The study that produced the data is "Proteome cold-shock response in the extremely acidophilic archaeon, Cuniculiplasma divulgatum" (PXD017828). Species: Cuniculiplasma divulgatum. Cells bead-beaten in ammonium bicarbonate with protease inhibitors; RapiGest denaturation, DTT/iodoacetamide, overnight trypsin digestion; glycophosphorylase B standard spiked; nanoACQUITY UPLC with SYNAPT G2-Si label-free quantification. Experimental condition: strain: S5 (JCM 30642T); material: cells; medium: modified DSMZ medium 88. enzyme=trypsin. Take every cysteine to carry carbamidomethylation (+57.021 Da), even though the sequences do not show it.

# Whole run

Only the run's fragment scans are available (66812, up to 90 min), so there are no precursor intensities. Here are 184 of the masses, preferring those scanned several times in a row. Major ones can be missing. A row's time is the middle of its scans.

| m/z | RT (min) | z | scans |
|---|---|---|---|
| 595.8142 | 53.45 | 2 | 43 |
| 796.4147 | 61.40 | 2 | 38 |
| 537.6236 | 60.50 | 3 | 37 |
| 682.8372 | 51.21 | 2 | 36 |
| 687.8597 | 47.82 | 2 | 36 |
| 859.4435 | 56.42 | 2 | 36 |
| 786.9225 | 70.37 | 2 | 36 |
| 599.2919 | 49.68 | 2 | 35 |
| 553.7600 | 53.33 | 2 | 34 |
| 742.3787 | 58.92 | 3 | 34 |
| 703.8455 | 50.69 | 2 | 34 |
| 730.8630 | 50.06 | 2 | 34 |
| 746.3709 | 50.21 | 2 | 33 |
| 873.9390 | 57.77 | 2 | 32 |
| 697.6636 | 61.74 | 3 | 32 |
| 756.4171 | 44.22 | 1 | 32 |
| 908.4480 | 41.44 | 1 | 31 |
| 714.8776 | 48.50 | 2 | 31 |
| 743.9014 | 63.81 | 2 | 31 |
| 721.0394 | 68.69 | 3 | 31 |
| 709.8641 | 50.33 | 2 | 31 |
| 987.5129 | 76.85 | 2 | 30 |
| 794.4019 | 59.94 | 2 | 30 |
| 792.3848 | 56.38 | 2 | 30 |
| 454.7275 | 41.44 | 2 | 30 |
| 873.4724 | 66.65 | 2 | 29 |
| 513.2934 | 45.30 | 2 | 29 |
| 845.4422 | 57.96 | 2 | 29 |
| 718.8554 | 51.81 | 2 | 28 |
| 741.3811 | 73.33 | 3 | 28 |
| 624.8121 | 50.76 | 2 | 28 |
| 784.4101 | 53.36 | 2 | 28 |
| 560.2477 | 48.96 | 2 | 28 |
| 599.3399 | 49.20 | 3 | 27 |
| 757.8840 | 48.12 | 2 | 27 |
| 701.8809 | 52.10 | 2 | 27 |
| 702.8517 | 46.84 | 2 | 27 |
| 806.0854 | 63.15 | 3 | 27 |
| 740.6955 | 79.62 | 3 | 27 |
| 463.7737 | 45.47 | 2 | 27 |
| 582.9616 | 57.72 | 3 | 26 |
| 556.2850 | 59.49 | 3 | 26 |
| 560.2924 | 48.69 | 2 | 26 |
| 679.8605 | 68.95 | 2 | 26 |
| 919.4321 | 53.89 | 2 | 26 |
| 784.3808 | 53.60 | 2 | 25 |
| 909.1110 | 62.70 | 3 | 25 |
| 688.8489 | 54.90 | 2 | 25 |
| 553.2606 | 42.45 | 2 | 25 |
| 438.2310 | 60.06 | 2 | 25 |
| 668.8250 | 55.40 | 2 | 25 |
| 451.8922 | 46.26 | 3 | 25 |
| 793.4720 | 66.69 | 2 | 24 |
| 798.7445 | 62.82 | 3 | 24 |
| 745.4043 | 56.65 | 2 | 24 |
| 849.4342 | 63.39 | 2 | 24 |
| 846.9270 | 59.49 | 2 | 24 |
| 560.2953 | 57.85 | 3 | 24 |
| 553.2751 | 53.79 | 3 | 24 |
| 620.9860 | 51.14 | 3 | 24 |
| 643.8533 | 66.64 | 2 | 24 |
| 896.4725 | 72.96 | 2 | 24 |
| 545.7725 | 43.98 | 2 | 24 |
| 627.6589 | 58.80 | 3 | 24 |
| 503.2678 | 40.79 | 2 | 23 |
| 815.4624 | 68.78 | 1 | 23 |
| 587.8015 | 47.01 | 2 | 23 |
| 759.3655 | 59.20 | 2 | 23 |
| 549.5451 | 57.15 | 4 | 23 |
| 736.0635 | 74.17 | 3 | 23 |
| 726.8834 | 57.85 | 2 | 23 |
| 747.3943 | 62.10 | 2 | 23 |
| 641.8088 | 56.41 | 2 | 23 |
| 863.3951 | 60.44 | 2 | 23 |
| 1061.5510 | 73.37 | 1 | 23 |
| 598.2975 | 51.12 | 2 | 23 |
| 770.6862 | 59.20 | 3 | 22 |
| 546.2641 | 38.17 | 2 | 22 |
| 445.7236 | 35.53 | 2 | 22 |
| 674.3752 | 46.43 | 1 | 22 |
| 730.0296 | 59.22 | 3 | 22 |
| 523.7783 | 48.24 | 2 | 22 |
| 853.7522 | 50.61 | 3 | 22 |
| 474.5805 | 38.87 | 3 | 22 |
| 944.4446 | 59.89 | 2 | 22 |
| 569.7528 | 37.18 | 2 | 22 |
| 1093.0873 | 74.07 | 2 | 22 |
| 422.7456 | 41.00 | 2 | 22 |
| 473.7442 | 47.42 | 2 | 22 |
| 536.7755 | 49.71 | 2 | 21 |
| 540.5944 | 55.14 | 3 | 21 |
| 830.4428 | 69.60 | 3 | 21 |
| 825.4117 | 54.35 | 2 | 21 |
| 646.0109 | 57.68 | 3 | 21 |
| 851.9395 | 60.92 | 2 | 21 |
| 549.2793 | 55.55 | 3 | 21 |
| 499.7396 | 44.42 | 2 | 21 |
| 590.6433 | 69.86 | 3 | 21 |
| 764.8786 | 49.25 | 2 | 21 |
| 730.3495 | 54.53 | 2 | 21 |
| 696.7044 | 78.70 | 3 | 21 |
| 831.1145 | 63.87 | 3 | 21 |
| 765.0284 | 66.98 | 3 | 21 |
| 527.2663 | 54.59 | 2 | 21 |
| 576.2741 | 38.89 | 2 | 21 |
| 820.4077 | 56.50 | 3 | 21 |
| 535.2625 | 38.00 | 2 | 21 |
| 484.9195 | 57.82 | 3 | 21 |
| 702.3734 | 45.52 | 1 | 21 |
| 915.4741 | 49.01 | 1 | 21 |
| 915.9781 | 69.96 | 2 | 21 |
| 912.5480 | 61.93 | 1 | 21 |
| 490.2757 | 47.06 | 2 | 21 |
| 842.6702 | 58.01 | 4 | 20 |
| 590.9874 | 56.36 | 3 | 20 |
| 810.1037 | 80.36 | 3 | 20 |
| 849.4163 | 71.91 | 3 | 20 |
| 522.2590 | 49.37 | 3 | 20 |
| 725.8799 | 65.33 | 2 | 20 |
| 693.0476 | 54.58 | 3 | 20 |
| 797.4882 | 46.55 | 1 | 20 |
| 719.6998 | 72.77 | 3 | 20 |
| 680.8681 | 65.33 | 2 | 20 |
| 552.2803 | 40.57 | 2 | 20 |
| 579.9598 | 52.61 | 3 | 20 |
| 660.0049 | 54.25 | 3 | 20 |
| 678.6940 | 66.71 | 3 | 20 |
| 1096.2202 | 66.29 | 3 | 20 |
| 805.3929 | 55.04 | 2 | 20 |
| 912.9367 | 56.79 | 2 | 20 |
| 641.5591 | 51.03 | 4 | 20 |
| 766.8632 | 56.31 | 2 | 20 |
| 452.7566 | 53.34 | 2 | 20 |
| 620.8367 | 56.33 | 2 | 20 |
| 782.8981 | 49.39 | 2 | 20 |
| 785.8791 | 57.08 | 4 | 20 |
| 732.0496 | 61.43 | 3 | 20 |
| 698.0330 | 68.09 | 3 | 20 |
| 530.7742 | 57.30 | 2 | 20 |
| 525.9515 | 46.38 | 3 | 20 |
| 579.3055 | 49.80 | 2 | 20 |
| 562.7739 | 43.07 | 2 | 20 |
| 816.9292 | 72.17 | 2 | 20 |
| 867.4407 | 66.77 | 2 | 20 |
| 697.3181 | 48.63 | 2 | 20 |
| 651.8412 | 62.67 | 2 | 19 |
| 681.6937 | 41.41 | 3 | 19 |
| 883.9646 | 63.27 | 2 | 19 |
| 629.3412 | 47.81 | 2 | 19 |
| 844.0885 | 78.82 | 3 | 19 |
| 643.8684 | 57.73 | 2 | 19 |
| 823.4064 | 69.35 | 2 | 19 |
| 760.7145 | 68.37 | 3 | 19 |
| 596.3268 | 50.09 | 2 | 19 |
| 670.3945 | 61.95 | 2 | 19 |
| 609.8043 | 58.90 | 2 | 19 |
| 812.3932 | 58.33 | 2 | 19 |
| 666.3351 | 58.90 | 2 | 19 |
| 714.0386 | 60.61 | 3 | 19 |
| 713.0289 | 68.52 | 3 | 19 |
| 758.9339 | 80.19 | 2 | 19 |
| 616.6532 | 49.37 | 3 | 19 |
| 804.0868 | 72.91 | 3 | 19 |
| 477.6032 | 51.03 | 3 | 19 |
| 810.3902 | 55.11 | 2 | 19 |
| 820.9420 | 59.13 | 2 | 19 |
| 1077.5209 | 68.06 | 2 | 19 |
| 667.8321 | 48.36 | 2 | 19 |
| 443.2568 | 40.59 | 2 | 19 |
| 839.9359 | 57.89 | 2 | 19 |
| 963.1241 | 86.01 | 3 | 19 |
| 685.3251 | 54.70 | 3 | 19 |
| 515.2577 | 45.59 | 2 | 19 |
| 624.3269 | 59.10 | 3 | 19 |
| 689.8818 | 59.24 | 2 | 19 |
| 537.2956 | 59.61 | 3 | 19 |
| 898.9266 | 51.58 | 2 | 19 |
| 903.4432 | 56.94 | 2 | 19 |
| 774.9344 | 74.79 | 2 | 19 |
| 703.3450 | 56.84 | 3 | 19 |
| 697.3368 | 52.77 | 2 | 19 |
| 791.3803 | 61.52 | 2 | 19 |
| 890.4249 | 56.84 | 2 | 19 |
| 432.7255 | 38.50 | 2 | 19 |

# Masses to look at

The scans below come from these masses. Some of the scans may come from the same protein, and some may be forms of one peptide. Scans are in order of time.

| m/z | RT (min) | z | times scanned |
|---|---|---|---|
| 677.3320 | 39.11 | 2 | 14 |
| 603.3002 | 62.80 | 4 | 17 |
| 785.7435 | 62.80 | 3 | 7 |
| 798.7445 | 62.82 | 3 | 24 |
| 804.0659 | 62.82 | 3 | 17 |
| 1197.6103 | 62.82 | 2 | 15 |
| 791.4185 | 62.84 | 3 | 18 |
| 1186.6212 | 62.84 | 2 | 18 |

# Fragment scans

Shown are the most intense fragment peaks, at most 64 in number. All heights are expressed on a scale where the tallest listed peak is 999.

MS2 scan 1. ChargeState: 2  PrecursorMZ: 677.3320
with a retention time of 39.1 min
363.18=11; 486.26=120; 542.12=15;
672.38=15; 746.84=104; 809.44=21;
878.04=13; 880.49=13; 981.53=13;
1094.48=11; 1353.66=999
Best candidate: ADGETAHAFGHLK
Estimated probability: 90%
Close rivals: -
Peak annotations: y6 = 672.38 | y7 = 809.44 | y8 = 880.49 | y9 = 981.53 | b11 = 1094.48 | precursor = 1353.66

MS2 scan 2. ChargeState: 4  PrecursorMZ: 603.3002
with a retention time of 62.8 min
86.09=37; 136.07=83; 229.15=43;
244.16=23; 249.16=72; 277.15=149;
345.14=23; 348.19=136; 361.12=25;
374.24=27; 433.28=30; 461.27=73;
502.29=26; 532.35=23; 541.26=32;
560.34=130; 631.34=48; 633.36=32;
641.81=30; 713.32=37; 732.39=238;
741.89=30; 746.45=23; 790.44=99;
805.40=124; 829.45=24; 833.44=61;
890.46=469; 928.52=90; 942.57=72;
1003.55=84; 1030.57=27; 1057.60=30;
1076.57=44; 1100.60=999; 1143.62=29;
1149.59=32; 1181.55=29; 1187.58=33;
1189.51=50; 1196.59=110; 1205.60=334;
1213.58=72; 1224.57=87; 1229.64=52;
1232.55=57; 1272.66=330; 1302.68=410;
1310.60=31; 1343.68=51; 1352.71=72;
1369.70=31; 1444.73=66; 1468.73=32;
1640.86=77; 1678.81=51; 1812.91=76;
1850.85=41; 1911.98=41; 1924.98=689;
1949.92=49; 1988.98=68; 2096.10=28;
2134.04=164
Best candidate: unknown

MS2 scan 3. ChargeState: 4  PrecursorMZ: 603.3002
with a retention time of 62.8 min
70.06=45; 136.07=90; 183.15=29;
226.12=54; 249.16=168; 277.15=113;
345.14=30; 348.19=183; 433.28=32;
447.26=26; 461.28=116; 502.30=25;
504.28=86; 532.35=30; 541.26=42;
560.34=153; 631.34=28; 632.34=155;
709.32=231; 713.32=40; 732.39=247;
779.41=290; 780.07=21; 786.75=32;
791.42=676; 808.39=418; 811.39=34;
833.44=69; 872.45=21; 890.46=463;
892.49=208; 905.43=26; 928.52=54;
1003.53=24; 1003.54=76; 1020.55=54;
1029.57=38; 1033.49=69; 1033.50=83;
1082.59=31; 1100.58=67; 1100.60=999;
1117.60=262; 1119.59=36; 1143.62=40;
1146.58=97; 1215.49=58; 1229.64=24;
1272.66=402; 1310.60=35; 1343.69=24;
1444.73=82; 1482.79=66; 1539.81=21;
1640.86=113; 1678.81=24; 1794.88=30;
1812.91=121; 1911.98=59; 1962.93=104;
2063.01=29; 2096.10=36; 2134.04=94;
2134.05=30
Best candidate: YLALVGDPVTNEPIGTTEQNLK plus a calcium ion in place of two protons (+37.947 Da), site not determined
Estimated probability: 90%
Close rivals: -
Peak annotations: y4 = 502.30 | y5 = 631.34 | y7 = 833.44 | y8 = 890.46 | y9 = 1003.54 | y10 = 1100.60 | y19 = 2063.01 | y20 = 2134.04 | b2 = 277.15 | b3 = 348.19 | b4 = 461.28 | b5 = 560.34 | b7 = 732.39 | b9 = 928.52 | b10 = 1029.57 | b11 = 1143.62 | b12 = 1310.60 | b16 = 1678.81 | y8-H2O = 872.45 | y10-H2O = 1082.59 | a2 = 249.16 | a4 = 433.28 | a5 = 532.35

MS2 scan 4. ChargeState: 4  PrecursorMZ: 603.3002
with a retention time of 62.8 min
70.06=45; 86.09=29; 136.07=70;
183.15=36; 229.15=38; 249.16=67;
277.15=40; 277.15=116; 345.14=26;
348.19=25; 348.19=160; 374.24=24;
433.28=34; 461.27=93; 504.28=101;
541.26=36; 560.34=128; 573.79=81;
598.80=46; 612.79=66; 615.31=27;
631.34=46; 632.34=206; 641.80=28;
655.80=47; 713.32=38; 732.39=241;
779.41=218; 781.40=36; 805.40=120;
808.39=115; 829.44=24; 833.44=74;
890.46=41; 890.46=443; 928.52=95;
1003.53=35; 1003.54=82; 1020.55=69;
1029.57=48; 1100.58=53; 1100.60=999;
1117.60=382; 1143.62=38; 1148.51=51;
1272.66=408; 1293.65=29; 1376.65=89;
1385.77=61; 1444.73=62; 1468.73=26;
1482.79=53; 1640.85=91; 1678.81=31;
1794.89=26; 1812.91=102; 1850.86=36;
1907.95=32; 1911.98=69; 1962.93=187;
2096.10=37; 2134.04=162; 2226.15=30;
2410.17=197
Same precursor as scan 3 and at about the same time. A modification may sit on another residue here, which would move the fragments between the two sites. Shared peaks include scan 3's b5, b16, y5, y7, y8, y9, y10 and y20.
Best candidate: YLALVGDPVTNEPIGTTEQNLK and a calcium ion in place of two protons (+37.947 Da), position not fixed by the fragments
Estimated probability: 90%
Close rivals: -
Peak annotations: y3 = 374.24 | y5 = 631.34 | y6 = 732.39 | y7 = 833.44 | y8 = 890.46 | y9 = 1003.54 | y10 = 1100.60 | y11^2+ = 615.31 | y13 = 1444.73 | y15 = 1640.85 | y17 = 1850.86 | y20 = 2134.04 | b2 = 277.15 | b3 = 348.19 | b4 = 461.27 | b5 = 560.34 | b16 = 1678.81 | a2 = 249.16 | a4 = 433.28 | precursor-H2O^4+ = 598.80 | precursor = 2410.17 | int(PVTNE) = 541.26 | imm(Y) = 136.07

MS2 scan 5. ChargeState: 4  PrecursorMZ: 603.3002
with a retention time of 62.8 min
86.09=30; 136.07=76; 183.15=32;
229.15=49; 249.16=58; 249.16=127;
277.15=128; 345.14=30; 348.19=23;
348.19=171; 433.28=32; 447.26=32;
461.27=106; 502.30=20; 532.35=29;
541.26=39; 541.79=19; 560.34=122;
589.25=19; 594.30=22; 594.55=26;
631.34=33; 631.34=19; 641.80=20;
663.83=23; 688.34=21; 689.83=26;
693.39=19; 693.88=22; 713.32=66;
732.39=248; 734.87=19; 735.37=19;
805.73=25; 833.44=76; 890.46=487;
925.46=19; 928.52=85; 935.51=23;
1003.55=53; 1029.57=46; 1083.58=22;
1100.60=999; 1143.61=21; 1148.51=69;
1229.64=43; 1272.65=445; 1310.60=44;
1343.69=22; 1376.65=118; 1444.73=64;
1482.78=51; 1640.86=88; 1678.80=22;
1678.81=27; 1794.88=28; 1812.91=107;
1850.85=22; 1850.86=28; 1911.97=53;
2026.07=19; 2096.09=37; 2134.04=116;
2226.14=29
The same precursor as scan 3 and at about the same time. A modification may sit on another residue here, which would move the fragments between the two sites. Shared peaks include scan 3's b16, y4, y5, y7, y8, y9, y10 and y20.
Best candidate: YLALVGDPVTNEPIGTTEQNLK and a calcium ion in place of two protons (+37.947 Da), position not fixed by the fragments
Estimated probability: 90%
Close rivals: -
Peak annotations: y4 = 502.30 | y5 = 631.34 | y6 = 732.39 | y7 = 833.44 | y8 = 890.46 | y9 = 1003.55 | y10 = 1100.60 | y11 = 1229.64 | y12 = 1343.69 | y13 = 1444.73 | y15 = 1640.86 | y17 = 1850.85 | y20 = 2134.04 | b2 = 277.15 | b3 = 348.19 | b4 = 461.27 | b5 = 560.34 | b12 = 1310.60 | b16 = 1678.80 | y10-NH3 = 1083.58 | y10-H2O^2+ = 541.79 | y12-NH3^2+ = 663.83 | a2 = 249.16 | a4 = 433.28 | a5 = 532.35 | int(TNE) = 345.14 | int(PVTNE) = 541.26 | imm(Y) = 136.07

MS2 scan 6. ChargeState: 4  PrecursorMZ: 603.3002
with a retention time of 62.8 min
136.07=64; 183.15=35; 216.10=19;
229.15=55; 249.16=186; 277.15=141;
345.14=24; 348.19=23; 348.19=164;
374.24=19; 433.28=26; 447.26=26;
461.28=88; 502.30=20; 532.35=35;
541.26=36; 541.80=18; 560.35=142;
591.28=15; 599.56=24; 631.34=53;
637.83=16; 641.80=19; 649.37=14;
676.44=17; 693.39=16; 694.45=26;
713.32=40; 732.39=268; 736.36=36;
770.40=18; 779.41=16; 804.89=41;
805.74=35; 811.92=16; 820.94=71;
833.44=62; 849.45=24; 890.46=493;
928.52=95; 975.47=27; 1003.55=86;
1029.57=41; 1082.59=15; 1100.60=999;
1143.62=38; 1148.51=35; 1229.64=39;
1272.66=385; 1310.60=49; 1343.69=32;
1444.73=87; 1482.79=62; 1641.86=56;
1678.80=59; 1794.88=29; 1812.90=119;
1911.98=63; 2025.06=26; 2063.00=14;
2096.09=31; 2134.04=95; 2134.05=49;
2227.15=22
Same precursor as scan 3 and at about the same time. A modification may sit on another residue here, which would move the fragments between the two sites. The peaks in common include scan 3's y4, y5, y7, y8, y9, y10, y19 and y20.
Best candidate: YLALVGDPVTNEPIGTTEQNLK with a potassium ion in place of a proton (+37.956 Da); the site is not settled
Estimated probability: 90%
Close rivals: -
Peak annotations: y3 = 374.24 | y4 = 502.30 | y5 = 631.34 | y7 = 833.44 | y8 = 890.46 | y9 = 1003.55 | y10 = 1100.60 | y18^2+ = 975.47 | y19 = 2063.00 | y20 = 2134.05 | b2 = 277.15 | b3 = 348.19 | b4 = 461.28 | b5 = 560.35 | b7 = 732.39 | b9 = 928.52 | b10 = 1029.57 | b11 = 1143.62 | b12 = 1310.60 | b16 = 1678.80 | y10-H2O = 1082.59 | y10-H2O^2+ = 541.80 | a2 = 249.16 | a4 = 433.28 | a5 = 532.35 | imm(Y) = 136.07

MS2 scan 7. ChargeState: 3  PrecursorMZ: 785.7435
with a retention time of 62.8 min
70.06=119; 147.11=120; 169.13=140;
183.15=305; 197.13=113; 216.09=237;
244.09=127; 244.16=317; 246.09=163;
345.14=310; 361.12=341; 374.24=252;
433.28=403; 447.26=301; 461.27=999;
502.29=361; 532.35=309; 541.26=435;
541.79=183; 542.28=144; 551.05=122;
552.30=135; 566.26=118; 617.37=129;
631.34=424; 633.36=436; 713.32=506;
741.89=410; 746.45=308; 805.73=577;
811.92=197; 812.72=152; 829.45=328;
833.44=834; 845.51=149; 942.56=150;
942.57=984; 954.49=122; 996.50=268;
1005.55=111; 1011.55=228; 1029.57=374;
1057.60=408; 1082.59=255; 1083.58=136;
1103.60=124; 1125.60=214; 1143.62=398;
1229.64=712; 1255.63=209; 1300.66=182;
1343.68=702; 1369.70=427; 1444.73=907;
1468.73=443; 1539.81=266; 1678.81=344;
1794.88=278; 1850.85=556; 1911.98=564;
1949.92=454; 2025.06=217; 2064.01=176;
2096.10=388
Best candidate: unidentified

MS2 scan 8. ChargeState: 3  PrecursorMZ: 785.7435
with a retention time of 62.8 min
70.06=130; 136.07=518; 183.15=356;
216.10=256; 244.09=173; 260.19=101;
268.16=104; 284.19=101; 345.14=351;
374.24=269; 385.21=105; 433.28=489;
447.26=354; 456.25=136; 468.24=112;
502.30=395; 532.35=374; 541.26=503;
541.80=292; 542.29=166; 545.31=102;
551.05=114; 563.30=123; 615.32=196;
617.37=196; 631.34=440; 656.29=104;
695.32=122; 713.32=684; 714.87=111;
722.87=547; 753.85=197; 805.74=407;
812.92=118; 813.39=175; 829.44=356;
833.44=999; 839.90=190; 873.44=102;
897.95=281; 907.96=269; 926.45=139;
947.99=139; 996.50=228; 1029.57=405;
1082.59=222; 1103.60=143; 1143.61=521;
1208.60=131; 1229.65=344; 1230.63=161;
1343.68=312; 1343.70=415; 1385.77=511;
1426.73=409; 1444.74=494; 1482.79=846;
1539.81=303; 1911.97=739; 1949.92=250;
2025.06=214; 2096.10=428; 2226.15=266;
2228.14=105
Best candidate: not identified

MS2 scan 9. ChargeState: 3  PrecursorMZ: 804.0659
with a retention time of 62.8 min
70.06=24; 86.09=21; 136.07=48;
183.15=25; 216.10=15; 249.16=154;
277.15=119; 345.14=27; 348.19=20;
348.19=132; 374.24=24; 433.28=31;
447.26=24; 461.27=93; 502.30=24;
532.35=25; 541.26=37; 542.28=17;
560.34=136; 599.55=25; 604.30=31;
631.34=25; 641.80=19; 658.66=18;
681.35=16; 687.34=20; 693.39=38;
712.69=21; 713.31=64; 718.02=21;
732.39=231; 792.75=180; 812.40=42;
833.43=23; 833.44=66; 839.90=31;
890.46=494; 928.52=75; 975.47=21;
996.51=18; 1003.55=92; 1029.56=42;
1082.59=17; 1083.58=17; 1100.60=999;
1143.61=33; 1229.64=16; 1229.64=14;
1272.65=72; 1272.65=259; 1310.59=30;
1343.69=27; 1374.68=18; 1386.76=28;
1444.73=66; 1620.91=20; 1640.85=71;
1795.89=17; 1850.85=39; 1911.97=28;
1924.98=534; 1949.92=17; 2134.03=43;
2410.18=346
The same neutral mass as scan 6, at another charge and at about the same time. Shared peaks include scan 6's y4, y5, y7, y8, y9, y10, y18^2+ and y20.
Best candidate: YLALVGDPVTNEPIGTTEQNLK with a potassium ion in place of a proton (+37.956 Da) (unlocalised)
Estimated probability: 90%
Close rivals: -
Peak annotations: y3 = 374.24 | y4 = 502.30 | y5 = 631.34 | y7 = 833.43 | y8 = 890.46 | y9 = 1003.55 | y10 = 1100.60 | y15^2+ = 839.90 | y17 = 1850.85 | y18 = 1949.92 | y18^2+ = 975.47 | y20 = 2134.03 | b2 = 277.15 | b3 = 348.19 | b4 = 461.27 | b5 = 560.34 | b7 = 732.39 | b9 = 928.52 | b10 = 1029.56 | b11 = 1143.61 | b12 = 1310.59 | y10-H2O = 1082.59 | y10-NH3 = 1083.58 | y10-NH3^2+ = 542.28 | a2 = 249.16 | a4 = 433.28 | a5 = 532.35 | precursor = 2410.18

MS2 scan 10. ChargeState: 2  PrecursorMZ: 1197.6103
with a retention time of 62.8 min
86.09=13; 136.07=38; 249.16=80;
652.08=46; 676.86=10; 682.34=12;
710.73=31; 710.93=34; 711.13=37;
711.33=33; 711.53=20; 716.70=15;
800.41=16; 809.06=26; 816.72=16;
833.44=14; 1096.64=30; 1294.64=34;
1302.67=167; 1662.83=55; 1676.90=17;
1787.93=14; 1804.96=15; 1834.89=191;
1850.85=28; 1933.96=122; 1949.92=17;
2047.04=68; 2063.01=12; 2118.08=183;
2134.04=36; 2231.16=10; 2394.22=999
Best candidate: YLALVGDPVTNEPIGTTEQNLK and a sodium ion in place of a proton (+21.982 Da), position not fixed by the fragments
Estimated probability: 40%
Close rivals: -
Peak annotations: y7 = 833.44 | y17 = 1834.89 | y18 = 1933.96 | y19 = 2047.04 | y20 = 2118.08 | y21 = 2231.16 | b12 = 1294.64 | b16 = 1662.83 | precursor = 2394.22

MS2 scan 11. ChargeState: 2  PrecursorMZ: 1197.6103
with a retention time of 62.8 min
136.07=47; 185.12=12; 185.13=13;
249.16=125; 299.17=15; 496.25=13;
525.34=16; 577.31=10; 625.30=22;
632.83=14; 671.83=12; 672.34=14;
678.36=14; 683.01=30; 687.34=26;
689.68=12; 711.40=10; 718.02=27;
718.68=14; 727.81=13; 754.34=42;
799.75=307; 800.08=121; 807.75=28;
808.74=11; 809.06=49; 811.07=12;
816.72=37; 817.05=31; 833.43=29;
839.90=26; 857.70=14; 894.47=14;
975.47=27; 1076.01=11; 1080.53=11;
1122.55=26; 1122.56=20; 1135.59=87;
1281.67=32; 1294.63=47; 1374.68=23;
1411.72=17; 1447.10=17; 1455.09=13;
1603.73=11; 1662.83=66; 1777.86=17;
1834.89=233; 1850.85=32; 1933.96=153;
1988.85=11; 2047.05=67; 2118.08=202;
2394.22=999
Best candidate: YLALVGDPVTNEPIGTTEQNLK + a sodium ion in place of a proton (+21.982 Da) (site open)
Estimated probability: 40%
Close rivals: -
Peak annotations: y7 = 833.43 | y16 = 1777.86 | y17 = 1834.89 | y18 = 1933.96 | y19 = 2047.05 | y20 = 2118.08 | b12 = 1294.63 | b16 = 1662.83 | precursor = 2394.22

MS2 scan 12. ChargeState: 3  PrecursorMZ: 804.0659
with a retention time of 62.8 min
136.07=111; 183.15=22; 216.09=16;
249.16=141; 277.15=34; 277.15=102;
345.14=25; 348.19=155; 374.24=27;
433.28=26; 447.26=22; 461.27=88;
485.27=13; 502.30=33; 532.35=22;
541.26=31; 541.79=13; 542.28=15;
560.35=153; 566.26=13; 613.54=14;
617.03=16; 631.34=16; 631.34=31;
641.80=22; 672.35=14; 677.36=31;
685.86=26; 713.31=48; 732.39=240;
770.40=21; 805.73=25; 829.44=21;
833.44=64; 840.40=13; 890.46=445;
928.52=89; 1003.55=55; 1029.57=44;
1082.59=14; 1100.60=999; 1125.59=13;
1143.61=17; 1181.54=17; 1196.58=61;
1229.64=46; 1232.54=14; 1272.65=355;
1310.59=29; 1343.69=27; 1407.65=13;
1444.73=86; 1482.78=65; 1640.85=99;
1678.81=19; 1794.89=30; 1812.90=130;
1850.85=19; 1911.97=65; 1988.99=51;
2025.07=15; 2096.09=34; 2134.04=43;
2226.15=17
Same neutral mass and time as scan 3, whose b16, y4, y5, y7, y8, y9, y10 and y20 recur. So this is probably the same peptide, although on its own this scan gives no match.
Best candidate: unassigned

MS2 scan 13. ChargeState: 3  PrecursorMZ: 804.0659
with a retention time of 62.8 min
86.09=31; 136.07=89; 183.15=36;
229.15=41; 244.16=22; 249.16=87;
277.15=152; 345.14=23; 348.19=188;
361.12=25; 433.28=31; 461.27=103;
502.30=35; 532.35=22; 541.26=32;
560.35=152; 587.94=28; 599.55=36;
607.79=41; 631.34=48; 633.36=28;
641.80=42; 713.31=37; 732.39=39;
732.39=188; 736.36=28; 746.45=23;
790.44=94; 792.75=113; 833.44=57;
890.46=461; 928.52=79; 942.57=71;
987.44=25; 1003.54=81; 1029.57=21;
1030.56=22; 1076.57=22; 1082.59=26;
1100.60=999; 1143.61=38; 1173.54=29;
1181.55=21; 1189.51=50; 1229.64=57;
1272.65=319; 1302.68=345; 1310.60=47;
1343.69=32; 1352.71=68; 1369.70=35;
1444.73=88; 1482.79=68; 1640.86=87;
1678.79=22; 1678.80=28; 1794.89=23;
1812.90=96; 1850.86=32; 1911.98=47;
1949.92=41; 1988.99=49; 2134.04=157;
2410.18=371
The same neutral mass as scan 3, in a different charge state and at about the same time. Recurring here: scan 3's b16, y4, y5, y7, y8, y9, y10 and y20.
Best candidate: YLALVGDPVTNEPIGTTEQNLK with a calcium ion in place of two protons (+37.947 Da) (unlocalised)
Estimated probability: 90%
Close rivals: -
Peak annotations: y4 = 502.30 | y5 = 631.34 | y6 = 732.39 | y7 = 833.44 | y8 = 890.46 | y9 = 1003.54 | y10 = 1100.60 | y15 = 1678.79 | y17 = 1850.86 | y18 = 1949.92 | y20 = 2134.04 | b2 = 277.15 | b3 = 348.19 | b4 = 461.27 | b5 = 560.35 | b7 = 732.39 | b9 = 928.52 | b10 = 1029.57 | b11 = 1143.61 | b12 = 1310.60 | b16 = 1678.80 | y10-H2O = 1082.59 | a2 = 249.16 | a4 = 433.28 | a5 = 532.35 | precursor = 2410.18 | imm(Y) = 136.07

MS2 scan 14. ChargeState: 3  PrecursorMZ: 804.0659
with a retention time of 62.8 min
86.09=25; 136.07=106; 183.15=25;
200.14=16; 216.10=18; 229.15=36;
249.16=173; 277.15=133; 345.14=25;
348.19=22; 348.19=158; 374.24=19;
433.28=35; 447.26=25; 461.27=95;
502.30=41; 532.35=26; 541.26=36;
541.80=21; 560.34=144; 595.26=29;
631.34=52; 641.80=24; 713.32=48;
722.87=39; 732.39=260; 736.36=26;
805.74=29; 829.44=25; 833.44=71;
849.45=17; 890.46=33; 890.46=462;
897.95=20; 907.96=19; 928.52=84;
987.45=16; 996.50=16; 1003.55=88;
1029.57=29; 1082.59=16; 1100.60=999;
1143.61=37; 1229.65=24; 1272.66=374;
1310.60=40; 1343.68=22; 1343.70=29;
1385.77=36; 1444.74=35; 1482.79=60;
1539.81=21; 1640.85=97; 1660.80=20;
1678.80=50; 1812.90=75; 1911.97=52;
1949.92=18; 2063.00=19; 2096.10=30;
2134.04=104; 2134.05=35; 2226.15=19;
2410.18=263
Same precursor as scan 13 and at about the same time. A modification may sit on another residue here, which would move the fragments between the two sites. Recurring here: that scan's y5, y6, y7, y8, y9, y10, y18 and y20.
Best candidate: YLALVGDPVTNEPIGTTEQNLK plus a calcium ion in place of two protons (+37.947 Da), site not determined
Estimated probability: 90%
Close rivals: -
Peak annotations: y3 = 374.24 | y4 = 502.30 | y5 = 631.34 | y6 = 732.39 | y7 = 833.44 | y8 = 890.46 | y9 = 1003.55 | y10 = 1100.60 | y11 = 1229.65 | y12 = 1343.68 | y13 = 1444.74 | y13^2+ = 722.87 | y15 = 1640.85 | y18 = 1949.92 | y19 = 2063.00 | y20 = 2134.04 | b2 = 277.15 | b3 = 348.19 | b4 = 461.27 | b5 = 560.34 | b12 = 1310.60 | b16 = 1678.80 | y10-H2O = 1082.59 | y10-H2O^2+ = 541.80 | b16-H2O = 1660.80 | a2 = 249.16 | a4 = 433.28 | a5 = 532.35 | precursor = 2410.18 | int(TNE) = 345.14 | int(PVTNE) = 541.26 | imm(Y) = 136.07

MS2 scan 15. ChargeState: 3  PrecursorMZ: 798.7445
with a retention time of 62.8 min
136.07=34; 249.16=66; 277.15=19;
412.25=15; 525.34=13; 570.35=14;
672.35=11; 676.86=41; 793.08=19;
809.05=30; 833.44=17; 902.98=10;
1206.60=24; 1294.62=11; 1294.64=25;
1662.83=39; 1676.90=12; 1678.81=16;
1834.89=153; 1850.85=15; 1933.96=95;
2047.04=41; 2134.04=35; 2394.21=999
Best candidate: YLALVGDPVTNEPIGTTEQNLK and a sodium ion in place of a proton (+21.982 Da), position not fixed by the fragments
Estimated probability: 40%
Close rivals: -
Peak annotations: y7 = 833.44 | y12^2+ = 672.35 | y17 = 1834.89 | y18 = 1933.96 | y19 = 2047.04 | b2 = 277.15 | b12 = 1294.62 | b16 = 1662.83 | precursor-NH3^3+ = 793.08 | precursor = 2394.21

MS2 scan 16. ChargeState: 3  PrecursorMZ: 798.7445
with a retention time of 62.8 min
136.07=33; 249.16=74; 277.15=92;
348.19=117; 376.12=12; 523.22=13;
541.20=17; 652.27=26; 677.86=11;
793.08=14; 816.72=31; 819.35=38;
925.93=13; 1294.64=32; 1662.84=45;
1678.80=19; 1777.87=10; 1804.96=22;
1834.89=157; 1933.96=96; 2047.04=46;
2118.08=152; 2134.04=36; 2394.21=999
Best candidate: YLALVGDPVTNEPIGTTEQNLK + a sodium ion in place of a proton (+21.982 Da) (site open)
Estimated probability: 40%
Close rivals: -
Peak annotations: y16 = 1777.87 | y17 = 1834.89 | y18 = 1933.96 | y19 = 2047.04 | y20 = 2118.08 | b2 = 277.15 | b3 = 348.19 | b12 = 1294.64 | b16 = 1662.84 | a2 = 249.16 | precursor-NH3^3+ = 793.08 | precursor = 2394.21 | imm(Y) = 136.07

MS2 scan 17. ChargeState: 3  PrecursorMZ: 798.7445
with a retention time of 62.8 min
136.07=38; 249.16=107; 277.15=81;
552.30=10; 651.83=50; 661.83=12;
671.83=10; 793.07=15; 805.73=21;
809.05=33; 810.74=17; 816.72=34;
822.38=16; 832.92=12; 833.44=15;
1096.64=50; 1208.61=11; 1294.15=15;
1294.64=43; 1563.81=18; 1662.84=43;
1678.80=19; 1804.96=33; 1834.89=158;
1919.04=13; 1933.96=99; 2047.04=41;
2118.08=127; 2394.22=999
Best candidate: YLALVGDPVTNEPIGTTEQNLK with a sodium ion in place of a proton (+21.982 Da) (unlocalised)
Estimated probability: 40%
Close rivals: -
Peak annotations: y7 = 833.44 | y17 = 1834.89 | y18 = 1933.96 | y19 = 2047.04 | y20 = 2118.08 | b2 = 277.15 | b12 = 1294.64 | b16 = 1662.84 | a2 = 249.16 | precursor-NH3^3+ = 793.07 | precursor = 2394.22

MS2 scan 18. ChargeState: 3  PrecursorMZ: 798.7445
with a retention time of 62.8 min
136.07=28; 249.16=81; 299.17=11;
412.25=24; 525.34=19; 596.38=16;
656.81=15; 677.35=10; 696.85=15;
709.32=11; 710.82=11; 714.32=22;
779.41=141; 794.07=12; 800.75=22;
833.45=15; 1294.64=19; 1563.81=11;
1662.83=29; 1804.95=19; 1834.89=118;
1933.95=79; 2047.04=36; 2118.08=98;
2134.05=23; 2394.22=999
Best candidate: YLALVGDPVTNEPIGTTEQNLK with a sodium ion in place of a proton (+21.982 Da) (unlocalised)
Estimated probability: 40%
Close rivals: -
Peak annotations: y7 = 833.45 | y17 = 1834.89 | y18 = 1933.95 | y19 = 2047.04 | y20 = 2118.08 | b12 = 1294.64 | b16 = 1662.83 | precursor = 2394.22

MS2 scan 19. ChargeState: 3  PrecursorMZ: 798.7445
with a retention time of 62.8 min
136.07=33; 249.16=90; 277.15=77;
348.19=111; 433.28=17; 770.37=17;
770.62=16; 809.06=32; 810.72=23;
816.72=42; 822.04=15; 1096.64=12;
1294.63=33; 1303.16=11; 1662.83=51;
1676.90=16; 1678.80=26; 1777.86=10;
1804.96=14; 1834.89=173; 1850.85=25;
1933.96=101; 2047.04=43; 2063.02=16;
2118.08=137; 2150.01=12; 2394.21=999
Best candidate: YLALVGDPVTNEPIGTTEQNLK plus a sodium ion in place of a proton (+21.982 Da), site not determined
Estimated probability: 40%
Close rivals: -
Peak annotations: y15 = 1662.83 | y16 = 1777.86 | y17 = 1834.89 | y18 = 1933.96 | y19 = 2047.04 | y20 = 2118.08 | b2 = 277.15 | b3 = 348.19 | a2 = 249.16 | precursor = 2394.21 | imm(Y) = 136.07

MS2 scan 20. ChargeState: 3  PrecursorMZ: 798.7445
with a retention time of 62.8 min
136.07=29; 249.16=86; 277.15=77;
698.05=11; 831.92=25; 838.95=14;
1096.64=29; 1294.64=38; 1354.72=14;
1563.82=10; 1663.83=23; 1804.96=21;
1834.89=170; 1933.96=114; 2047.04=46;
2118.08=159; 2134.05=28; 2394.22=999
Best candidate: YLALVGDPVTNEPIGTTEQNLK + a sodium ion in place of a proton (+21.982 Da) (site open)
Estimated probability: 40%
Close rivals: -
Peak annotations: y15^2+ = 831.92 | y17 = 1834.89 | y18 = 1933.96 | y19 = 2047.04 | y20 = 2118.08 | b2 = 277.15 | precursor = 2394.22

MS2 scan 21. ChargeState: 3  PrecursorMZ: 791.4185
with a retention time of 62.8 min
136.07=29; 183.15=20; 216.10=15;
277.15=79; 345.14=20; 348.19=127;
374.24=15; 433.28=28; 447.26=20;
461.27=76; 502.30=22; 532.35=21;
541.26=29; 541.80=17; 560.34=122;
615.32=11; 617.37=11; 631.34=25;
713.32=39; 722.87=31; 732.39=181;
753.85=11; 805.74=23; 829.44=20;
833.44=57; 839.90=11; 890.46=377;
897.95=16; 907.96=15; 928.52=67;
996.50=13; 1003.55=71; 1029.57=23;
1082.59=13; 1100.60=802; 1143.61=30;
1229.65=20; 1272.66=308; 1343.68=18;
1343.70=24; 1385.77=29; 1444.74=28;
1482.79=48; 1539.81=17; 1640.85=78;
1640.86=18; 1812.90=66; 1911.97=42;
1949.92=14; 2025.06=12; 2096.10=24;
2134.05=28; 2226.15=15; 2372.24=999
Relative to scan 3, the neutral mass is about 37.94 Da lighter. Recurring here: that scan's b10, b11, y4, y5, y7, y8, y9 and y10. Moved by the same mass: scan 3's b12 to 1272.66, b16 to 1640.85, y19 to 2025.06, y20 to 2096.10.
Best candidate: YLALVGDPVTNEPIGTTEQNLK
Estimated probability: 99%
Close rivals: -
Peak annotations: y3 = 374.24 | y4 = 502.30 | y5 = 631.34 | y7 = 833.44 | y8 = 890.46 | y9 = 1003.55 | y10 = 1100.60 | y11 = 1229.65 | y11^2+ = 615.32 | y12 = 1343.68 | y13 = 1444.74 | y13^2+ = 722.87 | y17 = 1812.90 | y18 = 1911.97 | y19 = 2025.06 | y20 = 2096.10 | b2 = 277.15 | b3 = 348.19 | b4 = 461.27 | b5 = 560.34 | b6 = 617.37 | b7 = 732.39 | b8 = 829.44 | b9 = 928.52 | b10 = 1029.57 | b11 = 1143.61 | b12 = 1272.66 | b14 = 1482.79 | b15 = 1539.81 | b16 = 1640.85 | b21 = 2226.15 | y10-H2O = 1082.59 | y10-H2O^2+ = 541.80 | y17-H2O^2+ = 897.95 | a4 = 433.28 | a5 = 532.35 | precursor = 2372.24 | int(TNE) = 345.14 | int(PVTNE) = 541.26 | imm(Y) = 136.07

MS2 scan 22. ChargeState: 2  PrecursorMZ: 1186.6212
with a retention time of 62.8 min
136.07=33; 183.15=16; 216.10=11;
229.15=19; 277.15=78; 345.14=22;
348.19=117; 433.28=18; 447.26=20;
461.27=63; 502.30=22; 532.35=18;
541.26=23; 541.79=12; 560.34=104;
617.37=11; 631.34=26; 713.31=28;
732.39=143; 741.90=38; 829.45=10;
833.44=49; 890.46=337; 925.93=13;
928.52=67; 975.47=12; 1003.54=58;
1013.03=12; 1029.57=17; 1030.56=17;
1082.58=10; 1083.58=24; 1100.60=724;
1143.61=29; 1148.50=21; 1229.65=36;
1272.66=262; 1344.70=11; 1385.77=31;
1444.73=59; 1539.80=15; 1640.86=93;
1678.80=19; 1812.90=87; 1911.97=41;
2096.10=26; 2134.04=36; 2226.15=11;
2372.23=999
Same neutral mass as scan 21, in a different charge state and at about the same time. The peaks in common include that scan's y8, y9, y10, y11, y13, y17, y18 and y20.
Best candidate: YLALVGDPVTNEPIGTTEQNLK
Estimated probability: 99%
Close rivals: -
Peak annotations: y4 = 502.30 | y5 = 631.34 | y7 = 833.44 | y8 = 890.46 | y9 = 1003.54 | y10 = 1100.60 | y11 = 1229.65 | y13 = 1444.73 | y17 = 1812.90 | y18 = 1911.97 | y19^2+ = 1013.03 | y20 = 2096.10 | b2 = 277.15 | b3 = 348.19 | b4 = 461.27 | b5 = 560.34 | b6 = 617.37 | b7 = 732.39 | b8 = 829.45 | b9 = 928.52 | b10 = 1029.57 | b11 = 1143.61 | b12 = 1272.66 | b15 = 1539.80 | b16 = 1640.86 | b21 = 2226.15 | y10-H2O = 1082.58 | y10-NH3 = 1083.58 | a4 = 433.28 | a5 = 532.35 | precursor = 2372.23 | int(TNE) = 345.14 | int(PVTNE) = 541.26 | imm(Y) = 136.07

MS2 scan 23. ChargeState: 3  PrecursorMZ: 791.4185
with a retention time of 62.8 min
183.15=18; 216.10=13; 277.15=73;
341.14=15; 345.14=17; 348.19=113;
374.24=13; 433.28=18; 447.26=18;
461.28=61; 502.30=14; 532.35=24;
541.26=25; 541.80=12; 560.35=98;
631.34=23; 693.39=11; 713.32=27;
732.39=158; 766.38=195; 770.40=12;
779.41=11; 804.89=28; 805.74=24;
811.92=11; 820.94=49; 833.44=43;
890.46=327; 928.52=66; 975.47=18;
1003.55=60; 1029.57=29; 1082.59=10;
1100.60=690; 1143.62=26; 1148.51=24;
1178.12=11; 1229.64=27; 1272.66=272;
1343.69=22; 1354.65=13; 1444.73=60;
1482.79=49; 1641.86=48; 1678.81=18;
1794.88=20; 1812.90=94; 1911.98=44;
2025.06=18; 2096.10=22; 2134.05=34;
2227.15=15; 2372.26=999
Same precursor as scan 21 and at about the same time. The peaks in common include that scan's y10, y11, y12, y13, y17, y18, y19 and y20.
Best candidate: YLALVGDPVTNEPIGTTEQNLK
Estimated probability: 99%
Close rivals: -
Peak annotations: y3 = 374.24 | y4 = 502.30 | y5 = 631.34 | y7 = 833.44 | y8 = 890.46 | y9 = 1003.55 | y10 = 1100.60 | y11 = 1229.64 | y12 = 1343.69 | y13 = 1444.73 | y15^2+ = 820.94 | y17 = 1812.90 | y18 = 1911.98 | y19 = 2025.06 | y20 = 2096.10 | b2 = 277.15 | b3 = 348.19 | b4 = 461.28 | b5 = 560.35 | b7 = 732.39 | b9 = 928.52 | b10 = 1029.57 | b11 = 1143.62 | b12 = 1272.66 | b14 = 1482.79 | y10-H2O = 1082.59 | y10-H2O^2+ = 541.80 | y15-H2O^2+ = 811.92 | y17-H2O = 1794.88 | a5 = 532.35 | precursor = 2372.26 | int(NEP) = 341.14 | int(TNE) = 345.14 | int(PVTNE) = 541.26

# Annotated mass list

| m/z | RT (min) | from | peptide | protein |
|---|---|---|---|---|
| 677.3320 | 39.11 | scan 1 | ADGETAHAFGHLK | Rubrerythrin (A0A1N5UCG9) |
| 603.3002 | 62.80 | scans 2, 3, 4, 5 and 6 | YLALVGDPVTNEPIGTTEQNLK with a potassium ion in place of a proton (+37.956 Da); the site is not settled | Rubrerythrin (A0A1N5UCG9) |
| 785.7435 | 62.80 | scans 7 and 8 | no label | - |
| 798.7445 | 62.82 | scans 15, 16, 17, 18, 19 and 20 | YLALVGDPVTNEPIGTTEQNLK with a sodium ion in place of a proton (+21.982 Da) (unlocalised) (only a guess) | Rubrerythrin (A0A1N5UCG9), if the peptide is right |
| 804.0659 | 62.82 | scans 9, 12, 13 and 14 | YLALVGDPVTNEPIGTTEQNLK, carrying a potassium ion in place of a proton (+37.956 Da) at an undetermined site | Rubrerythrin (A0A1N5UCG9) |
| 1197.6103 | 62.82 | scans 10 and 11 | YLALVGDPVTNEPIGTTEQNLK, carrying a sodium ion in place of a proton (+21.982 Da) at an undetermined site (only a guess) | Rubrerythrin (A0A1N5UCG9), if the peptide is right |
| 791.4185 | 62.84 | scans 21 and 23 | YLALVGDPVTNEPIGTTEQNLK | Rubrerythrin (A0A1N5UCG9) |
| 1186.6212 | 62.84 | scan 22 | YLALVGDPVTNEPIGTTEQNLK | Rubrerythrin (A0A1N5UCG9) |

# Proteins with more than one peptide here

- Scans 1, 3, 4, 5, 6, 9, 13, 14, 21, 22 and 23: 2 peptides of Rubrerythrin (CPM_0888, A0A1N5UCG9). These scans cover residues 49-83 of its 141 residues. Scans 10, 11, 15, 16, 17, 18, 19 and 20 may belong here too.